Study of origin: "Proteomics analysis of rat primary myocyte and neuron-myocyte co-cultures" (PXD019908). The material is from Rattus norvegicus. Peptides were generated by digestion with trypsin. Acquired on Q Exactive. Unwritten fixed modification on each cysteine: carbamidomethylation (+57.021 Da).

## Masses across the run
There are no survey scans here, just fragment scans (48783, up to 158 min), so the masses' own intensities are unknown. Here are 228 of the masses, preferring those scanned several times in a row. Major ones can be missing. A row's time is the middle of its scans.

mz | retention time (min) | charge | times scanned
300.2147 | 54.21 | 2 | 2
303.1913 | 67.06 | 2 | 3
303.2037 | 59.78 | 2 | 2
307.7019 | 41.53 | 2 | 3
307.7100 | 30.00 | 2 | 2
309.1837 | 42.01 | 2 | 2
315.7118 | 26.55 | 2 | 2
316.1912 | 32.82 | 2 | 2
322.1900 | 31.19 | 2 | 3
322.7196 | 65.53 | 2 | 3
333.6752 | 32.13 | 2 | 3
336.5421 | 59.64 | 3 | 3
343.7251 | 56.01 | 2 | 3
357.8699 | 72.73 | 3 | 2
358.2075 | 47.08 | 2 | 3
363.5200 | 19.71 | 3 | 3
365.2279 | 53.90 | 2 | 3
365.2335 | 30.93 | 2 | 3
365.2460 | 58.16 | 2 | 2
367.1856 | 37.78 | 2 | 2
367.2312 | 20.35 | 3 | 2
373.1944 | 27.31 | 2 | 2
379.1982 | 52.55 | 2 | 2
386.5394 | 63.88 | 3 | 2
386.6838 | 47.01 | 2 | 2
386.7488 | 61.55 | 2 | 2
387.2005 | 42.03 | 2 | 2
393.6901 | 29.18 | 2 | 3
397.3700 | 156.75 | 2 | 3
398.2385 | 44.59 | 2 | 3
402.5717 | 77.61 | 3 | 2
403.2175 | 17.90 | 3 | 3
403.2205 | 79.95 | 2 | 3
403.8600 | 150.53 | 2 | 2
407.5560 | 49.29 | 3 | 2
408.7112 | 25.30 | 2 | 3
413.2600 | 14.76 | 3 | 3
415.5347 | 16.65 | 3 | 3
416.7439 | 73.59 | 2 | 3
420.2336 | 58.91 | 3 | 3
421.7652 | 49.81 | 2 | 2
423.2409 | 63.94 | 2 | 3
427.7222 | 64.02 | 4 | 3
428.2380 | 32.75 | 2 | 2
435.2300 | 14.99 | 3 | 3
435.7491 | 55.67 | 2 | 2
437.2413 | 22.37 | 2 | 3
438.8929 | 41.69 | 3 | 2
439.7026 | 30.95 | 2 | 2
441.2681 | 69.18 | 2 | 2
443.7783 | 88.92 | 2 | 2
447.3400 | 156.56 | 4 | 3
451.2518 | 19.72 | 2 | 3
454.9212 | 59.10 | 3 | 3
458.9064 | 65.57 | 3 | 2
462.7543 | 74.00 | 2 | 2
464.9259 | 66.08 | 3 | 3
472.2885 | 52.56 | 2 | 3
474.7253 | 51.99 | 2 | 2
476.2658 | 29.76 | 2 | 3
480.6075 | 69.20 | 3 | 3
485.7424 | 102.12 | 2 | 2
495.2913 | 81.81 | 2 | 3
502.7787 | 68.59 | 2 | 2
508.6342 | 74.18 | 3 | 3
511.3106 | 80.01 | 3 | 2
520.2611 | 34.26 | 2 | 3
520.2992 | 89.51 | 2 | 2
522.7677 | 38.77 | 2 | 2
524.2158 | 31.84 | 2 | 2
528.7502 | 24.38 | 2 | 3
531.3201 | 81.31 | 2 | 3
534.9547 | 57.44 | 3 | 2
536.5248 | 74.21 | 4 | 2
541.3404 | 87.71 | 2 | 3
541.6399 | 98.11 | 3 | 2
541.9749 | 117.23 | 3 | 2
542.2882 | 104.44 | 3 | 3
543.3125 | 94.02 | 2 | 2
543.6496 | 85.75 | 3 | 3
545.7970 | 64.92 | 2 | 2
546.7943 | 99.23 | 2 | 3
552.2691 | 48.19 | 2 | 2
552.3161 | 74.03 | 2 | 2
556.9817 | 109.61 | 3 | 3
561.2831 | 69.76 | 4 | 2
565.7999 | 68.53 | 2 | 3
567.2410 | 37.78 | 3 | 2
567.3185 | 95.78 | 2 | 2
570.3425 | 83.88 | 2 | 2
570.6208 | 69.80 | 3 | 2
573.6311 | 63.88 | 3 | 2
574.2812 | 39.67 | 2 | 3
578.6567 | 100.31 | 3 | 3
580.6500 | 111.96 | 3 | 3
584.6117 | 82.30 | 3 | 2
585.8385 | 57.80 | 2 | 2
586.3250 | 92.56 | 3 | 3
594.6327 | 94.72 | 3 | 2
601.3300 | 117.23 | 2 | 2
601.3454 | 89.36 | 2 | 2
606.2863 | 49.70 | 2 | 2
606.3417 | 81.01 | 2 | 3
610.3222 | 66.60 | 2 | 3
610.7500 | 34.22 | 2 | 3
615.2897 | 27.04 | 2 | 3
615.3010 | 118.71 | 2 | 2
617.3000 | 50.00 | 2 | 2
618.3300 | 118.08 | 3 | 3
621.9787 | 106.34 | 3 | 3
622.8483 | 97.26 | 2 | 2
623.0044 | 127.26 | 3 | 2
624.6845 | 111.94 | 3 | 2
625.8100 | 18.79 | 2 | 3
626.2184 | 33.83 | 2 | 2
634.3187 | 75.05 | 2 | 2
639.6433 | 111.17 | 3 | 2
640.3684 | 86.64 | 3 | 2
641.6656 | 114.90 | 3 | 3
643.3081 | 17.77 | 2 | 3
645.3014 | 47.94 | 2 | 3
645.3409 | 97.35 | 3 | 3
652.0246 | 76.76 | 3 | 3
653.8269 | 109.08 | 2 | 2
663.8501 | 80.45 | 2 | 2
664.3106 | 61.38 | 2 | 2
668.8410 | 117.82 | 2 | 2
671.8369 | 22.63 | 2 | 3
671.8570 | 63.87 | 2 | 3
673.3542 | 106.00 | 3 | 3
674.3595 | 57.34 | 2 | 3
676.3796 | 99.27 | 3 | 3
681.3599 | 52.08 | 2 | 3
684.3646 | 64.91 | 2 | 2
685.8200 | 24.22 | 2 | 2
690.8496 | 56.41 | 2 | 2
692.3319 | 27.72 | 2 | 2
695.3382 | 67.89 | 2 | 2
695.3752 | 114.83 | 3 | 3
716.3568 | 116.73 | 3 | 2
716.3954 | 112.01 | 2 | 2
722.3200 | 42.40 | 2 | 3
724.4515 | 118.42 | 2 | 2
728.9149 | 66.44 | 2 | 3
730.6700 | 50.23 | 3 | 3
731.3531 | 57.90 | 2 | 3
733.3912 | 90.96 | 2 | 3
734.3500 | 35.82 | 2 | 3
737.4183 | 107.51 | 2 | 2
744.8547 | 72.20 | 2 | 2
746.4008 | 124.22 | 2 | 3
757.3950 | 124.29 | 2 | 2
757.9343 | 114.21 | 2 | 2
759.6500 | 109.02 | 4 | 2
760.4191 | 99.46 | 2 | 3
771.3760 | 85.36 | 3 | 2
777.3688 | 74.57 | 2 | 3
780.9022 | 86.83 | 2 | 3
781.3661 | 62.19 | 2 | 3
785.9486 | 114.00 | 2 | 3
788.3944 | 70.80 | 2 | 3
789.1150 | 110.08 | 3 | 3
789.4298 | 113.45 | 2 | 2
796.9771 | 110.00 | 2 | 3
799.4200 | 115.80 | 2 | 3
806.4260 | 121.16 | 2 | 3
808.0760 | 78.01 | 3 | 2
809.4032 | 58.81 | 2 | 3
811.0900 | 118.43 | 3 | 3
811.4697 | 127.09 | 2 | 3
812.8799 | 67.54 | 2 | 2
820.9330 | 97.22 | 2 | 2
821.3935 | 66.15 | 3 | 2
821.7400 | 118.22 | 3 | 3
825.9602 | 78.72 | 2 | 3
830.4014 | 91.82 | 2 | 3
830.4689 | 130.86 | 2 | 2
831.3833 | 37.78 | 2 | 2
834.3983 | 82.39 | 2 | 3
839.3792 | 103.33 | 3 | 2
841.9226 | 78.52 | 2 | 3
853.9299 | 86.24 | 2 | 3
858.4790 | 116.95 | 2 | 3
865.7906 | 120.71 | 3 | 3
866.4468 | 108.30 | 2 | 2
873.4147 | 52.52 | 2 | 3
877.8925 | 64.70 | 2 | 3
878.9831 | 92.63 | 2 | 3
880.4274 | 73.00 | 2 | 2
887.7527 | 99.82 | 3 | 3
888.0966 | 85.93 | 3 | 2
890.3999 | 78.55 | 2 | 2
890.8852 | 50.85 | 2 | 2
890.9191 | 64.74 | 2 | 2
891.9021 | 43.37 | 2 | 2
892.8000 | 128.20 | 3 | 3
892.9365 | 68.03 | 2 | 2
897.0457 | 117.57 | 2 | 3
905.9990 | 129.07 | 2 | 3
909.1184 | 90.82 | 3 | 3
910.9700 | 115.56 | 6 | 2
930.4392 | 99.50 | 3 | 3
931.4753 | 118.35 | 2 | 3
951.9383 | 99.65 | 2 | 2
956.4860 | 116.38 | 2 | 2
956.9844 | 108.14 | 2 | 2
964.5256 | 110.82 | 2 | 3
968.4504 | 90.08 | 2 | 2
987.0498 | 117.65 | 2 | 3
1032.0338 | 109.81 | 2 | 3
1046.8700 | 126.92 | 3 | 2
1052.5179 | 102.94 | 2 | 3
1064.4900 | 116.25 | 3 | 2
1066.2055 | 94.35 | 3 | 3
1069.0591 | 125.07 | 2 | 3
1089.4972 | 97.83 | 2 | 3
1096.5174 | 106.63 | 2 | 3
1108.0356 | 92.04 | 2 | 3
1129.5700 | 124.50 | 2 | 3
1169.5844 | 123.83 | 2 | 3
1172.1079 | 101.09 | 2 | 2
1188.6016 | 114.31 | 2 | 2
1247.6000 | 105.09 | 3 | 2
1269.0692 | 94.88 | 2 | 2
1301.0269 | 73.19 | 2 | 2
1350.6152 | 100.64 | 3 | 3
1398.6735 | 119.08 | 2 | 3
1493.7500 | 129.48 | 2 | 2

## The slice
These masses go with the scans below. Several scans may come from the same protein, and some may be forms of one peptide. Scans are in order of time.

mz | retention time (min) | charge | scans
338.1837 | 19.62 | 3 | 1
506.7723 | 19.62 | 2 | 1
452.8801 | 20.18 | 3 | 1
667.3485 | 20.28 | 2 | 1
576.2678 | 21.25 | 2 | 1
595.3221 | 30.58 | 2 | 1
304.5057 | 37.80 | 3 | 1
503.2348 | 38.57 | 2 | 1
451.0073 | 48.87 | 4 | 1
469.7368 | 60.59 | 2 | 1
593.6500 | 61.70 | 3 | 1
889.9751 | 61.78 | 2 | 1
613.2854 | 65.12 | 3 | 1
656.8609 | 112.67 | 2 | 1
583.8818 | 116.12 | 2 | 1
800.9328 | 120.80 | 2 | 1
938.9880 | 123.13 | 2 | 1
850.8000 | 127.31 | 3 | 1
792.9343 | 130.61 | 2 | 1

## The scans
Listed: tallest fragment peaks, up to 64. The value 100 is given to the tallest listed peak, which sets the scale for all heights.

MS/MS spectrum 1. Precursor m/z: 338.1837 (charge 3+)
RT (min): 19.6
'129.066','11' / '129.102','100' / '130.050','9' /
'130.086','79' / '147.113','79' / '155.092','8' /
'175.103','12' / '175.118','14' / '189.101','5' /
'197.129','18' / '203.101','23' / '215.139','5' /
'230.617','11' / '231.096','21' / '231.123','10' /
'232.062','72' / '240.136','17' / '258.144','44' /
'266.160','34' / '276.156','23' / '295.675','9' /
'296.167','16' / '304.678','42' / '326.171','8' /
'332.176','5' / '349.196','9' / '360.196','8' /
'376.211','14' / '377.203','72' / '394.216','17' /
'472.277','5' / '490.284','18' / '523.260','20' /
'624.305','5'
Peak identities:
* 129.102 = y1-H2O
* 130.086 = y1-NH3
* 147.113 = y1
* 377.203 = y3
* 258.144 = y2-H2O
* 266.160 = b2
* 276.156 = y2
* 203.101 = TE-CO internal
* 231.096 = TE internal
* 523.260 = b4
* 490.284 = y4
* 197.129 = LT-H2O internal
* 394.216 = b3
* 376.211 = b3-H2O
* 360.196 = b6-H2O++
* 215.139 = LT internal
* 472.277 = y4-H2O
* 189.101 = b3-NH3++
* 332.176 = precursor-H2O+++
Suggested sequence: HKQELTEK
Conf.: 99%

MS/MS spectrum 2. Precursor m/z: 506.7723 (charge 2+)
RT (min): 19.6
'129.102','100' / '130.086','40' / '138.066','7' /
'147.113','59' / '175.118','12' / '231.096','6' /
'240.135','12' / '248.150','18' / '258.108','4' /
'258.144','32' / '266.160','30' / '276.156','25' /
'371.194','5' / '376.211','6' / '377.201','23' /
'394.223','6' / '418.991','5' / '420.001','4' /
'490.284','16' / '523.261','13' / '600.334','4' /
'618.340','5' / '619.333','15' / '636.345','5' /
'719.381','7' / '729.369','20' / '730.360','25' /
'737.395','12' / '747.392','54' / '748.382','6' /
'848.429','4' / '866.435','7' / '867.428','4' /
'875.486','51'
Same neutral mass as scan 1, at another charge and at about the same time. Shared peaks include that scan's b2, b3, b4, y1, y2, y3 and y4.
Peak identities:
* 129.102 = y1-H2O
* 147.113 = y1
* 747.392 = y6
* 875.486 = y7
* 130.086 = y1-NH3
* 258.144 = y2-H2O
* 266.160 = b2
* 276.156 = y2
* 730.360 = y6-NH3
* 377.201 = y3
* 729.369 = y6-H2O
* 248.150 = b2-H2O
* 490.284 = y4
* 619.333 = y5
* 523.261 = b4
* 737.395 = b6
* 866.435 = b7
* 719.381 = b6-H2O
* 376.211 = b3-H2O
* 231.096 = TE internal
* 394.223 = b3
* 636.345 = b5
* 618.340 = b5-H2O
* 371.194 = QEL internal
* 258.108 = QE internal
* 848.429 = b7-H2O
Suggested sequence: HKQELTEK
Conf.: 99%

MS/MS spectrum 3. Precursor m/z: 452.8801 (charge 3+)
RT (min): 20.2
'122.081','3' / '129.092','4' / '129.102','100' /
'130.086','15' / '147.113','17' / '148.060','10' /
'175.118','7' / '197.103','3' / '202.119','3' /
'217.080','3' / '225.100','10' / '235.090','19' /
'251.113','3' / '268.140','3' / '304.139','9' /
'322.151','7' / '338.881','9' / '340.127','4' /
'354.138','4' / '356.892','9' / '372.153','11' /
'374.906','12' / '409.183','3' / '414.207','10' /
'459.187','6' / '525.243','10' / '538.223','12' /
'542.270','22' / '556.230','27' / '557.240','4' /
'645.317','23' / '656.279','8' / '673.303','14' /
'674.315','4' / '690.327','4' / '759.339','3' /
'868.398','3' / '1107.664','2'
Peak identities:
* 556.230 = y5
* 542.270 = b4
* 235.090 = y2
* 673.303 = b5
* 538.223 = y5-H2O
* 372.153 = y3
* 148.060 = y1
* 525.243 = b4-NH3
* 414.207 = b3
* 304.139 = PSH-H2O internal
* 656.279 = b5-NH3
* 322.151 = PSH internal
* 459.187 = y4
* 354.138 = y3-H2O
* 268.140 = b2-NH3
* 409.183 = PSHS internal
* 217.080 = y2-H2O
Suggested sequence: QREQMKPSHSE
Conf.: 99%

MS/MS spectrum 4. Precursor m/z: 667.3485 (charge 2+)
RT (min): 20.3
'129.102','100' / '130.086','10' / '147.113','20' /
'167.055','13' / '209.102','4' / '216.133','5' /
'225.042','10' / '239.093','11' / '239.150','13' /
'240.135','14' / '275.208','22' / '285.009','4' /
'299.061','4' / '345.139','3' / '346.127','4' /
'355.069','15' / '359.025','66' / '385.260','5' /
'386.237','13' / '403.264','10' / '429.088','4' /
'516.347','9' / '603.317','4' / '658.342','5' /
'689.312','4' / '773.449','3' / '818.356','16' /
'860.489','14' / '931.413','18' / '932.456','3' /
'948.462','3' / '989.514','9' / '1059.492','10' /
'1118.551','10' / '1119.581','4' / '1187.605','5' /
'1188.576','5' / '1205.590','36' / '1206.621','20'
Peak identities:
* 129.102 = y1-H2O
* 1205.590 = y10
* 275.208 = y2
* 147.113 = y1
* 818.356 = b7
* 860.489 = y7
* 386.237 = y3-NH3
* 1059.492 = b9
* 130.086 = y1-NH3
* 403.264 = y3
* 1118.551 = y9
* 989.514 = y8
* 516.347 = y4
* 1187.605 = b10
* 1188.576 = y10-NH3
* 658.342 = precursor-H2O++
* 216.133 = b2
* 689.312 = b6
* 773.449 = y6
* 345.139 = ESQ internal
Suggested sequence: KSEESQEIQKK
Conf.: 99%

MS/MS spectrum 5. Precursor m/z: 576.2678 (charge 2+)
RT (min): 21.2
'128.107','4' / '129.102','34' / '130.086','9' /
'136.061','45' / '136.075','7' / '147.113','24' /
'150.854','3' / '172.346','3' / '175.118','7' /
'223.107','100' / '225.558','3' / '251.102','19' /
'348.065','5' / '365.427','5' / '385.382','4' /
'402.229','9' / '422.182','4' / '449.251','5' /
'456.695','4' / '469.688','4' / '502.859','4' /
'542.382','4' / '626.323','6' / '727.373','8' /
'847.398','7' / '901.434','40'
Peak identities:
* 223.107 = a2
* 901.434 = y9
* 129.102 = y1-H2O
* 147.113 = y1
* 251.102 = b2
* 130.086 = y1-NH3
* 402.229 = y4
* 727.373 = y7
* 136.075 = immonium Y
* 626.323 = y6
Suggested sequence: SYSSTHSSPAK
Conf.: 99%

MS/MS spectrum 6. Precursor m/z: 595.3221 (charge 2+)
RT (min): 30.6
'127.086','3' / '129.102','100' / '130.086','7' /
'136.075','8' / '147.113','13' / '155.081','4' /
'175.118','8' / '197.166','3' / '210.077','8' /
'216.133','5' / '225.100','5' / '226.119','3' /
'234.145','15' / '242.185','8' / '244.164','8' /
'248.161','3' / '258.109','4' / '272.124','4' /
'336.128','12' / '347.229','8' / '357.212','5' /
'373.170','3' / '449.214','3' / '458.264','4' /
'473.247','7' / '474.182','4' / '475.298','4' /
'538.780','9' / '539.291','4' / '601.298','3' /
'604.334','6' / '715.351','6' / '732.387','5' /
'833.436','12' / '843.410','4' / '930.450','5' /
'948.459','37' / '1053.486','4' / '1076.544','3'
Peak identities:
* 129.102 = y1-H2O
* 948.459 = y8
* 234.145 = y2
* 147.113 = y1
* 833.436 = y7
* 538.780 = y9++
* 347.229 = y3
* 242.185 = b2
* 130.086 = y1-NH3
* 715.351 = b6
* 604.334 = y5
* 357.212 = b3
* 732.387 = y6
* 216.133 = y2-H2O
* 930.450 = y8-H2O
* 258.109 = QE internal
* 843.410 = b7
* 458.264 = b4
* 474.182 = DTQE internal
* 1076.544 = y9
Suggested sequence: LKDTQEQLSK
Conf.: 99%

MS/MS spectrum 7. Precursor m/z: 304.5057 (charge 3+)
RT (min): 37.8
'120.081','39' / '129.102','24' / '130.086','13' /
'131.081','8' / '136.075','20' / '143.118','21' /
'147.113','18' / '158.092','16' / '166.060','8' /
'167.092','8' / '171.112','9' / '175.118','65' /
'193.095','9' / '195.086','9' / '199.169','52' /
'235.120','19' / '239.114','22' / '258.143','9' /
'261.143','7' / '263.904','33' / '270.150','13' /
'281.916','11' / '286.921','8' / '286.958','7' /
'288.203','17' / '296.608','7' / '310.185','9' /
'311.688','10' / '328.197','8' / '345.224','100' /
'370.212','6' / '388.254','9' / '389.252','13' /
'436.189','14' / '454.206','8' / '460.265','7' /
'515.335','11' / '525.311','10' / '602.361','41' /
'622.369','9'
Peak identities:
* 345.224 = y3
* 175.118 = y1
* 602.361 = y6
* 288.203 = y2
* 158.092 = y1-NH3
* 436.189 = b5-H2O
* 515.335 = y5
* 258.143 = SGL internal
* 454.206 = b5
* 328.197 = y3-NH3
* 370.212 = y7++
Suggested sequence: ATHSGLGLR
Conf.: 99%

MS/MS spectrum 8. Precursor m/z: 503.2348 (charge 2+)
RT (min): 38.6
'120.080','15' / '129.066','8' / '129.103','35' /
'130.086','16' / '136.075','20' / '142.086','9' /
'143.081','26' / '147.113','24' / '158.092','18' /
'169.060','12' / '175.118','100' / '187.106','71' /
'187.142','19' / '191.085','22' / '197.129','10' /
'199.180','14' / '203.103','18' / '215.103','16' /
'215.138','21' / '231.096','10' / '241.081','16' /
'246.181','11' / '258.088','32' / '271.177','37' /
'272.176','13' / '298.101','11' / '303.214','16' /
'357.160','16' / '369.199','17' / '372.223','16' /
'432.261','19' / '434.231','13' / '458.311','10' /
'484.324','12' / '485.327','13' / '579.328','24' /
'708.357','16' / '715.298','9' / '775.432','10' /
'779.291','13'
Peak identities:
* 129.103 = y1-H2O
* 579.328 = y4
* 147.113 = y1
* 432.261 = y3
* 303.214 = y2
* 130.086 = y1-NH3
* 708.357 = y5
* 120.080 = immonium F
* 169.060 = b2
* 298.101 = b3
Suggested sequence: (-17.03)-QGEEFERK
Conf.: 99%

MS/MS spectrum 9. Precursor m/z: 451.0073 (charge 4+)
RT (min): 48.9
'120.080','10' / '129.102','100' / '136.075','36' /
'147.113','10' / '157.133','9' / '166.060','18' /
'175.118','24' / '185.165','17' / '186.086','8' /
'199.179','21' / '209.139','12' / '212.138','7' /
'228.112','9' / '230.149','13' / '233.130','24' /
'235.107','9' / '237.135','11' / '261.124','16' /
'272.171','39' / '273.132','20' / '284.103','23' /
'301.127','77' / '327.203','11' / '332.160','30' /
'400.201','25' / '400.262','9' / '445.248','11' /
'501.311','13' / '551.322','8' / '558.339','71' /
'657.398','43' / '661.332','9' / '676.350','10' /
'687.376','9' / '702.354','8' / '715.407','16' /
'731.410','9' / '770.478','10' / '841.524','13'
Peak identities:
* 301.127 = b2
* 558.339 = y5
* 657.398 = y6
* 272.171 = y2
* 136.075 = immonium Y
* 332.160 = PYA internal
* 400.201 = b3
* 233.130 = PY-CO internal
* 175.118 = y1
* 273.132 = a2
* 261.124 = PY internal
* 501.311 = y4
* 230.149 = TK internal
* 841.524 = y8
* 209.139 = HV-CO internal
* 237.135 = HV internal
* 327.203 = TKP internal
* 770.478 = y7
* 400.262 = y3
* 235.107 = YA internal
* 551.322 = y10++
* 212.138 = TK-H2O internal
Suggested sequence: YHVATKPYAIVGTKPR
Conf.: 99%

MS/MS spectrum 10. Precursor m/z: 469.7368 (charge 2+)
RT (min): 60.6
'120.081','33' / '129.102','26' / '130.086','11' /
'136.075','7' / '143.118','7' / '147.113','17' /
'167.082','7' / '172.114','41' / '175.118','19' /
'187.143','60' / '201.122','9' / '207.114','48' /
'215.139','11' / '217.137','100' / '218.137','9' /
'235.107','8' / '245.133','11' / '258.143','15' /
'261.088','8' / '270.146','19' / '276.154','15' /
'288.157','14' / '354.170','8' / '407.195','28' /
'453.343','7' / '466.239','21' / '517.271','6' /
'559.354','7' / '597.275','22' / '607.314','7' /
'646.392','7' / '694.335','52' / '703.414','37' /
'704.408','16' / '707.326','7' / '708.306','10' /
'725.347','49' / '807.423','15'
Peak identities:
* 217.137 = a2
* 694.335 = y6
* 407.195 = y3
* 129.102 = y1-H2O
* 270.146 = LSS-H2O internal
* 147.113 = y1
* 258.143 = y2-H2O
* 276.154 = y2
* 807.423 = y7
* 288.157 = LSS internal
* 245.133 = b2
* 130.086 = y1-NH3
* 607.314 = y5
Suggested sequence: MLSSIMEK
Conf.: 99%

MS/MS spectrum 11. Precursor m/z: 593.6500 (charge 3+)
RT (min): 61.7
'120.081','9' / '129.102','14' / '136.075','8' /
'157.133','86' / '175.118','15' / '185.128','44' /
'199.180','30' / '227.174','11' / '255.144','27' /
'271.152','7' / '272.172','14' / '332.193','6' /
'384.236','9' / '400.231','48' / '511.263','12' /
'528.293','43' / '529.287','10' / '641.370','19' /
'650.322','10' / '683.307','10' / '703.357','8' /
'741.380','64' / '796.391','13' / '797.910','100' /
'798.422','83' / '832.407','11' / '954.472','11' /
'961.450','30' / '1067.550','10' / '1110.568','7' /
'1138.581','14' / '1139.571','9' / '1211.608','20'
Peak identities:
* 797.910 = y16++
* 157.133 = a2
* 741.380 = y15++
* 400.231 = y4
* 185.128 = b2
* 528.293 = y5
* 199.180 = LL-CO internal
* 255.144 = y2-NH3
* 1211.608 = y12
* 641.370 = y6
* 175.118 = y1
* 1138.581 = b12
* 272.172 = y2
* 511.263 = y5-NH3
* 227.174 = LL internal
* 1067.550 = b11
* 384.236 = LGGR internal
* 271.152 = GGR internal
Suggested sequence: ALLGGRPEADSALQGAPR
Conf.: 90%

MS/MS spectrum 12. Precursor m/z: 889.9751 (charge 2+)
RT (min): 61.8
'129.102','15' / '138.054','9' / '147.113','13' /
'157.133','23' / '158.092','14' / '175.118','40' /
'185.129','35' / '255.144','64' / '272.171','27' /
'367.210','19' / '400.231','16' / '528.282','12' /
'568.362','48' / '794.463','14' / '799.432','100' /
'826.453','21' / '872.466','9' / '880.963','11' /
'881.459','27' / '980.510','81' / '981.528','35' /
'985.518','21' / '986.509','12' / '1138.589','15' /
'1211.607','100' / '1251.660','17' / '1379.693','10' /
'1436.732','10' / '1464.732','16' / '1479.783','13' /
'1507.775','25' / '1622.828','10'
Same neutral mass as scan 11, at another charge and at about the same time. Shared peaks include that scan's b2, b12, y1, y2, y4, y5 and y12.
Peak identities:
* 1211.607 = y12
* 799.432 = y8
* 980.510 = b10
* 255.144 = y2-NH3
* 568.362 = b6
* 175.118 = y1
* 185.129 = b2
* 272.171 = y2
* 881.459 = precursor-NH3++
* 1507.775 = b16
* 157.133 = a2
* 985.518 = y10
* 1251.660 = b13
* 1464.732 = y15-NH3
* 400.231 = y4
* 1138.589 = b12
* 158.092 = y1-NH3
* 794.463 = b8
* 1479.783 = a16
* 528.282 = y5
* 880.963 = precursor-H2O++
* 1436.732 = b15
Suggested sequence: ALLGGRPEADSALQGAPR
Conf.: 99%

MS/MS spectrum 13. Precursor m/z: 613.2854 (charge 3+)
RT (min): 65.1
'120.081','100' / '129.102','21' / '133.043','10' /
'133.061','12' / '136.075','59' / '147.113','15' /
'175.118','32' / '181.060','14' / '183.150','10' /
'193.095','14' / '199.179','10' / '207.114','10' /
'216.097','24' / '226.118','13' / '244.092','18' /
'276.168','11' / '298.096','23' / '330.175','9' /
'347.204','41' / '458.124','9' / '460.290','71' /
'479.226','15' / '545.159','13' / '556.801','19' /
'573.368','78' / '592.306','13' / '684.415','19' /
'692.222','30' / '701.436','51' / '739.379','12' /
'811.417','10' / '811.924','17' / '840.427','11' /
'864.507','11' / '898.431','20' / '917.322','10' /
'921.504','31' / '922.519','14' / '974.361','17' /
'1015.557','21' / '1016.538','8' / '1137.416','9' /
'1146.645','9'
Peak identities:
* 120.081 = immonium F
* 573.368 = y5
* 460.290 = y4
* 136.075 = immonium Y
* 701.436 = y6
* 347.204 = y3
* 175.118 = y1
* 921.504 = y8
* 692.222 = b5
* 298.096 = CH internal
* 684.415 = y6-NH3
* 974.361 = b8
* 226.118 = PQ internal
* 545.159 = SCHC internal
* 276.168 = y2
* 864.507 = y7
* 207.114 = a2
* 133.043 = immonium C(cam)
* 917.322 = b7
* 1146.645 = y10
* 1137.416 = b9
* 330.175 = y3-NH3
* 458.124 = CHC internal
Suggested sequence: FSCHCPQGYQLLATR
Conf.: 99%

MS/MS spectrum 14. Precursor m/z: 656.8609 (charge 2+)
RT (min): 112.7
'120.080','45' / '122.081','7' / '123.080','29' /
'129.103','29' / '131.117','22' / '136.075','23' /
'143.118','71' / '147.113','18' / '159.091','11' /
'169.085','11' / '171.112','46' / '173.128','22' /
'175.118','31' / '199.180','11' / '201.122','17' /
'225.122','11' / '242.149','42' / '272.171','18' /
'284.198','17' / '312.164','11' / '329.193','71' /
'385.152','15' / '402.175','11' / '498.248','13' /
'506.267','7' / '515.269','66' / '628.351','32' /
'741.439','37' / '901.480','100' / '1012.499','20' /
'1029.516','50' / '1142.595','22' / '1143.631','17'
Peak identities:
* 901.480 = y7
* 143.118 = a2
* 329.193 = y3
* 515.269 = y4
* 1029.516 = y8
* 171.112 = b2
* 242.149 = LQ internal
* 741.439 = y6
* 628.351 = y5
* 175.118 = y1
* 1142.595 = y9
* 1012.499 = y8-NH3
* 272.171 = y2
* 284.198 = b3
* 498.248 = y4-NH3
* 312.164 = y3-NH3
* 159.091 = immonium W
Suggested sequence: GILQCLLWGPR
Conf.: 99%

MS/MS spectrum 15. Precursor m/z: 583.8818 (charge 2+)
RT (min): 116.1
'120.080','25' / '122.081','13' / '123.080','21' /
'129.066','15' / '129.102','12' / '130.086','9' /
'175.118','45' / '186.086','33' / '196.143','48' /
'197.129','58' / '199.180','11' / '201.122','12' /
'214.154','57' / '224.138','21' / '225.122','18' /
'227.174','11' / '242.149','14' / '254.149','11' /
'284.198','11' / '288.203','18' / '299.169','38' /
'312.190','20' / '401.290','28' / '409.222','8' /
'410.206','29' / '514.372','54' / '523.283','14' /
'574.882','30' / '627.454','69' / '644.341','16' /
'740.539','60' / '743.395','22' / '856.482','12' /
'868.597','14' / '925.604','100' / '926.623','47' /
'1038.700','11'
Peak identities:
* 627.454 = y5
* 740.539 = y6
* 214.154 = a2
* 514.372 = y4
* 175.118 = y1
* 299.169 = b3
* 186.086 = GQ internal
* 574.882 = precursor-H2O++
* 410.206 = b4-NH3
* 401.290 = y3
* 224.138 = b2-H2O
* 288.203 = y2
* 225.122 = b2-NH3
* 523.283 = b5-NH3
* 868.597 = y7
* 242.149 = b2
* 1038.700 = y9
* 227.174 = LL internal
* 199.180 = LL-CO internal
* 409.222 = b4-H2O
Suggested sequence: QLGQLLLLLR
Conf.: 99%

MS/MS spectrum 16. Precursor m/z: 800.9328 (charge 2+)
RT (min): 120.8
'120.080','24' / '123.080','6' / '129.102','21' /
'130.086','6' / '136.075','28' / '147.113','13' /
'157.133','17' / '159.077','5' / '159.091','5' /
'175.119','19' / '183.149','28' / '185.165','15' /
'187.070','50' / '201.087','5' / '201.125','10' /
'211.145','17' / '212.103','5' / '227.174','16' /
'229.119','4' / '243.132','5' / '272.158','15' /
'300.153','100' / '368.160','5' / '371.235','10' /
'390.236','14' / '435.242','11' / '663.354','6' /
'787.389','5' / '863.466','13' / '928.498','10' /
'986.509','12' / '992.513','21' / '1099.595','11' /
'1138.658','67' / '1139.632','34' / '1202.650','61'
Peak identities:
* 300.153 = b3
* 1202.650 = y10
* 187.070 = b2
* 183.149 = PL-CO internal
* 992.513 = y8
* 175.119 = y1
* 211.145 = PL internal
* 272.158 = a3
* 863.466 = y7
* 435.242 = y3
* 201.125 = TV internal
* 663.354 = y5
* 159.077 = a2
* 229.119 = LD internal
Suggested sequence: GELVPLETVLDM(+15.99)LR
Conf.: 99%

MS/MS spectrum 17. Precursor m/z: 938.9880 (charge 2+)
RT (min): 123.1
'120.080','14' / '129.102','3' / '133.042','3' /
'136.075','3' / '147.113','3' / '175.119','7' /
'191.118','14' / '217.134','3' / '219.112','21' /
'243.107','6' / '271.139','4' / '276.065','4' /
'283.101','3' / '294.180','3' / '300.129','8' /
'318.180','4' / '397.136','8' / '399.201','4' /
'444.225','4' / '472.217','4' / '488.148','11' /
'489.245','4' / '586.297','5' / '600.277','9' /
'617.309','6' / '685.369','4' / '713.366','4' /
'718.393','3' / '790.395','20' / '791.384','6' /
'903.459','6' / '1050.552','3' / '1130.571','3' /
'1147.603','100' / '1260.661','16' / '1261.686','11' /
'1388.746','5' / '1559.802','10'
Peak identities:
* 1147.603 = y9
* 219.112 = b2
* 790.395 = y6
* 1260.661 = y10
* 120.080 = immonium F
* 191.118 = a2
* 1559.802 = y13
* 600.277 = b6-NH3
* 300.129 = GNQ internal
* 175.119 = y1
* 903.459 = y7
* 617.309 = b6
* 243.107 = NQ internal
* 1388.746 = y11
* 586.297 = y4
* 713.366 = b7-NH3
* 399.201 = VGNQ internal
* 472.217 = b5-NH3
* 318.180 = b3
* 489.245 = b5
* 271.139 = VGN internal
* 1050.552 = y8
* 1130.571 = y9-NH3
* 136.075 = immonium Y
Suggested sequence: AFVGNQLPFIGFTYFR
Conf.: 99%

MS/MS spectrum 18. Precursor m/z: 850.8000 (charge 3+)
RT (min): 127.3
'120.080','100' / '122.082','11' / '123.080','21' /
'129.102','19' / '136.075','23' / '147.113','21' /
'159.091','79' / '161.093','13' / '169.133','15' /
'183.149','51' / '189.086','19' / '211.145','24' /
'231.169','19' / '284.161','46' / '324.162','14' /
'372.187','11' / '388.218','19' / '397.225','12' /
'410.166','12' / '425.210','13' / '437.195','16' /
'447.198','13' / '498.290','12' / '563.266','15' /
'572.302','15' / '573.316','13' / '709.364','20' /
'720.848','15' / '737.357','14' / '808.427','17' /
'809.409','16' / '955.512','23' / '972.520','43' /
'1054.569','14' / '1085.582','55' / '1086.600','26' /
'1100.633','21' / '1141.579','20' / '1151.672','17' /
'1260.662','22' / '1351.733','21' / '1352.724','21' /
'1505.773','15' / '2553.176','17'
Peak identities:
* 120.080 = immonium F
* 159.091 = immonium W
* 1085.582 = b10
* 183.149 = IP-CO internal
* 284.161 = b3-H2O
* 972.520 = b9
* 211.145 = IP internal
* 136.075 = immonium Y
* 955.512 = y7
* 1351.733 = y10
* 147.113 = y1
* 709.364 = y5
* 1141.579 = y8
* 129.102 = y1-H2O
* 189.086 = b2
* 808.427 = y6
* 572.302 = y4
* 161.093 = a2
* 425.210 = TVSH internal
* 397.225 = PLW internal
Suggested sequence: TSLFTVSHVIIPLWFVHYYVK with an M+1 precursor
Conf.: 99%

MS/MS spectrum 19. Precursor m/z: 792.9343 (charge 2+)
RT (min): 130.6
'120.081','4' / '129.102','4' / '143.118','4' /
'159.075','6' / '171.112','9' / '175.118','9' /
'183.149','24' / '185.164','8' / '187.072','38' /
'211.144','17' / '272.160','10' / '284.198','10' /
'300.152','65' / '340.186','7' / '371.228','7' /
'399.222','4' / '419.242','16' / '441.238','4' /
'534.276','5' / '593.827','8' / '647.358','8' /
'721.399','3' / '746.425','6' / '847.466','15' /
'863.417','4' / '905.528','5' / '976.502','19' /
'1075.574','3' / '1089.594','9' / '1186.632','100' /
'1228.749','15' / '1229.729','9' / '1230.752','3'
Compared with scan 16, the neutral mass is about 16.00 Da lighter. The peaks in common include that scan's b2, b3 and y1. Shifted by that mass: scan 16's y3 to 419.242, y5 to 647.358, y7 to 847.466, y8 to 976.502, y10 to 1186.632.
Peak identities:
* 1186.632 = y10
* 300.152 = b3
* 187.072 = b2
* 183.149 = PL-CO internal
* 976.502 = y8
* 211.144 = PL internal
* 419.242 = y3
* 847.466 = y7
* 272.160 = a3
* 1089.594 = y9
* 175.118 = y1
* 593.827 = y10++
* 647.358 = y5
* 340.186 = PLE internal
* 371.228 = a4
* 159.075 = a2
* 746.425 = y6
* 534.276 = y4
* 399.222 = b4
Suggested sequence: GELVPLETVLDMLR
Conf.: 99%

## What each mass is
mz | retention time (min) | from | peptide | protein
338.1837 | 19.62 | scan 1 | HKQELTEK | Rock2
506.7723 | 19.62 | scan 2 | HKQELTEK | Rock2
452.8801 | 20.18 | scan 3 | QREQMKPSHSE | Mfsd1
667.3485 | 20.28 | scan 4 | KSEESQEIQKK | Rock2
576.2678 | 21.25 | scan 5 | SYSSTHSSPAK | Peak1
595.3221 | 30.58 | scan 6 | LKDTQEQLSK | Rock2
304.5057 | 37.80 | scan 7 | ATHSGLGLR | Nrp1
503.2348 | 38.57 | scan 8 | (-17.03)-QGEEFERK | Ak1
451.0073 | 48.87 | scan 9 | YHVATKPYAIVGTKPR | Ndufb6
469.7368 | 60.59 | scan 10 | MLSSIMEK | Ak1
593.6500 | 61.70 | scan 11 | ALLGGRPEADSALQGAPR | Mfsd1
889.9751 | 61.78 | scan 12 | ALLGGRPEADSALQGAPR | Mfsd1
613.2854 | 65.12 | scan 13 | FSCHCPQGYQLLATR | Efemp2
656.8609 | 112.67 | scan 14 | GILQCLLWGPR | Peak1
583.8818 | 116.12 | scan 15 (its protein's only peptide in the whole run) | QLGQLLLLLR | Tbc1d17 (rests on one peptide)
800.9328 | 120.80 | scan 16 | GELVPLETVLDM(+15.99)LR | Ak1
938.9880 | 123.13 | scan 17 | AFVGNQLPFIGFTYFR | Rock2
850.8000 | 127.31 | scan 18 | TSLFTVSHVIIPLWFVHYYVK with an M+1 precursor | Ndufb6
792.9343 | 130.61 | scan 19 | GELVPLETVLDMLR | Ak1

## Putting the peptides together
- Scans 1, 2, 4, 6 and 17: 4 peptides of Rho-associated protein kinase 2 (Rock2, Q62868). These scans cover residues 402-417, 438-448, 957-964 and 996-1005 of its 1388 residues.
- Scans 3, 11 and 12: 2 peptides of Lysosomal dipeptide transporter MFSD1 (Mfsd1, D3ZV75). These scans cover residues 10-27 and 454-464 of its 464 residues.
- Scans 5 and 14: 2 peptides of Inactive tyrosine-protein kinase PEAK1 (Peak1, D4A563). These scans cover residues 719-729 and 1648-1658 of its 1733 residues.
- Scans 8, 10, 16 and 19: 3 peptides of Adenylate kinase isoenzyme 1 (Ak1, P39069). These scans cover residues 56-77 and 101-108 of its 194 residues.
- Scans 9 and 18: 2 peptides of NADH dehydrogenase [ubiquinone] 1 beta subcomplex subunit 6 (Ndufb6, A6IIR1). These scans cover residues 67-103 of its 128 residues.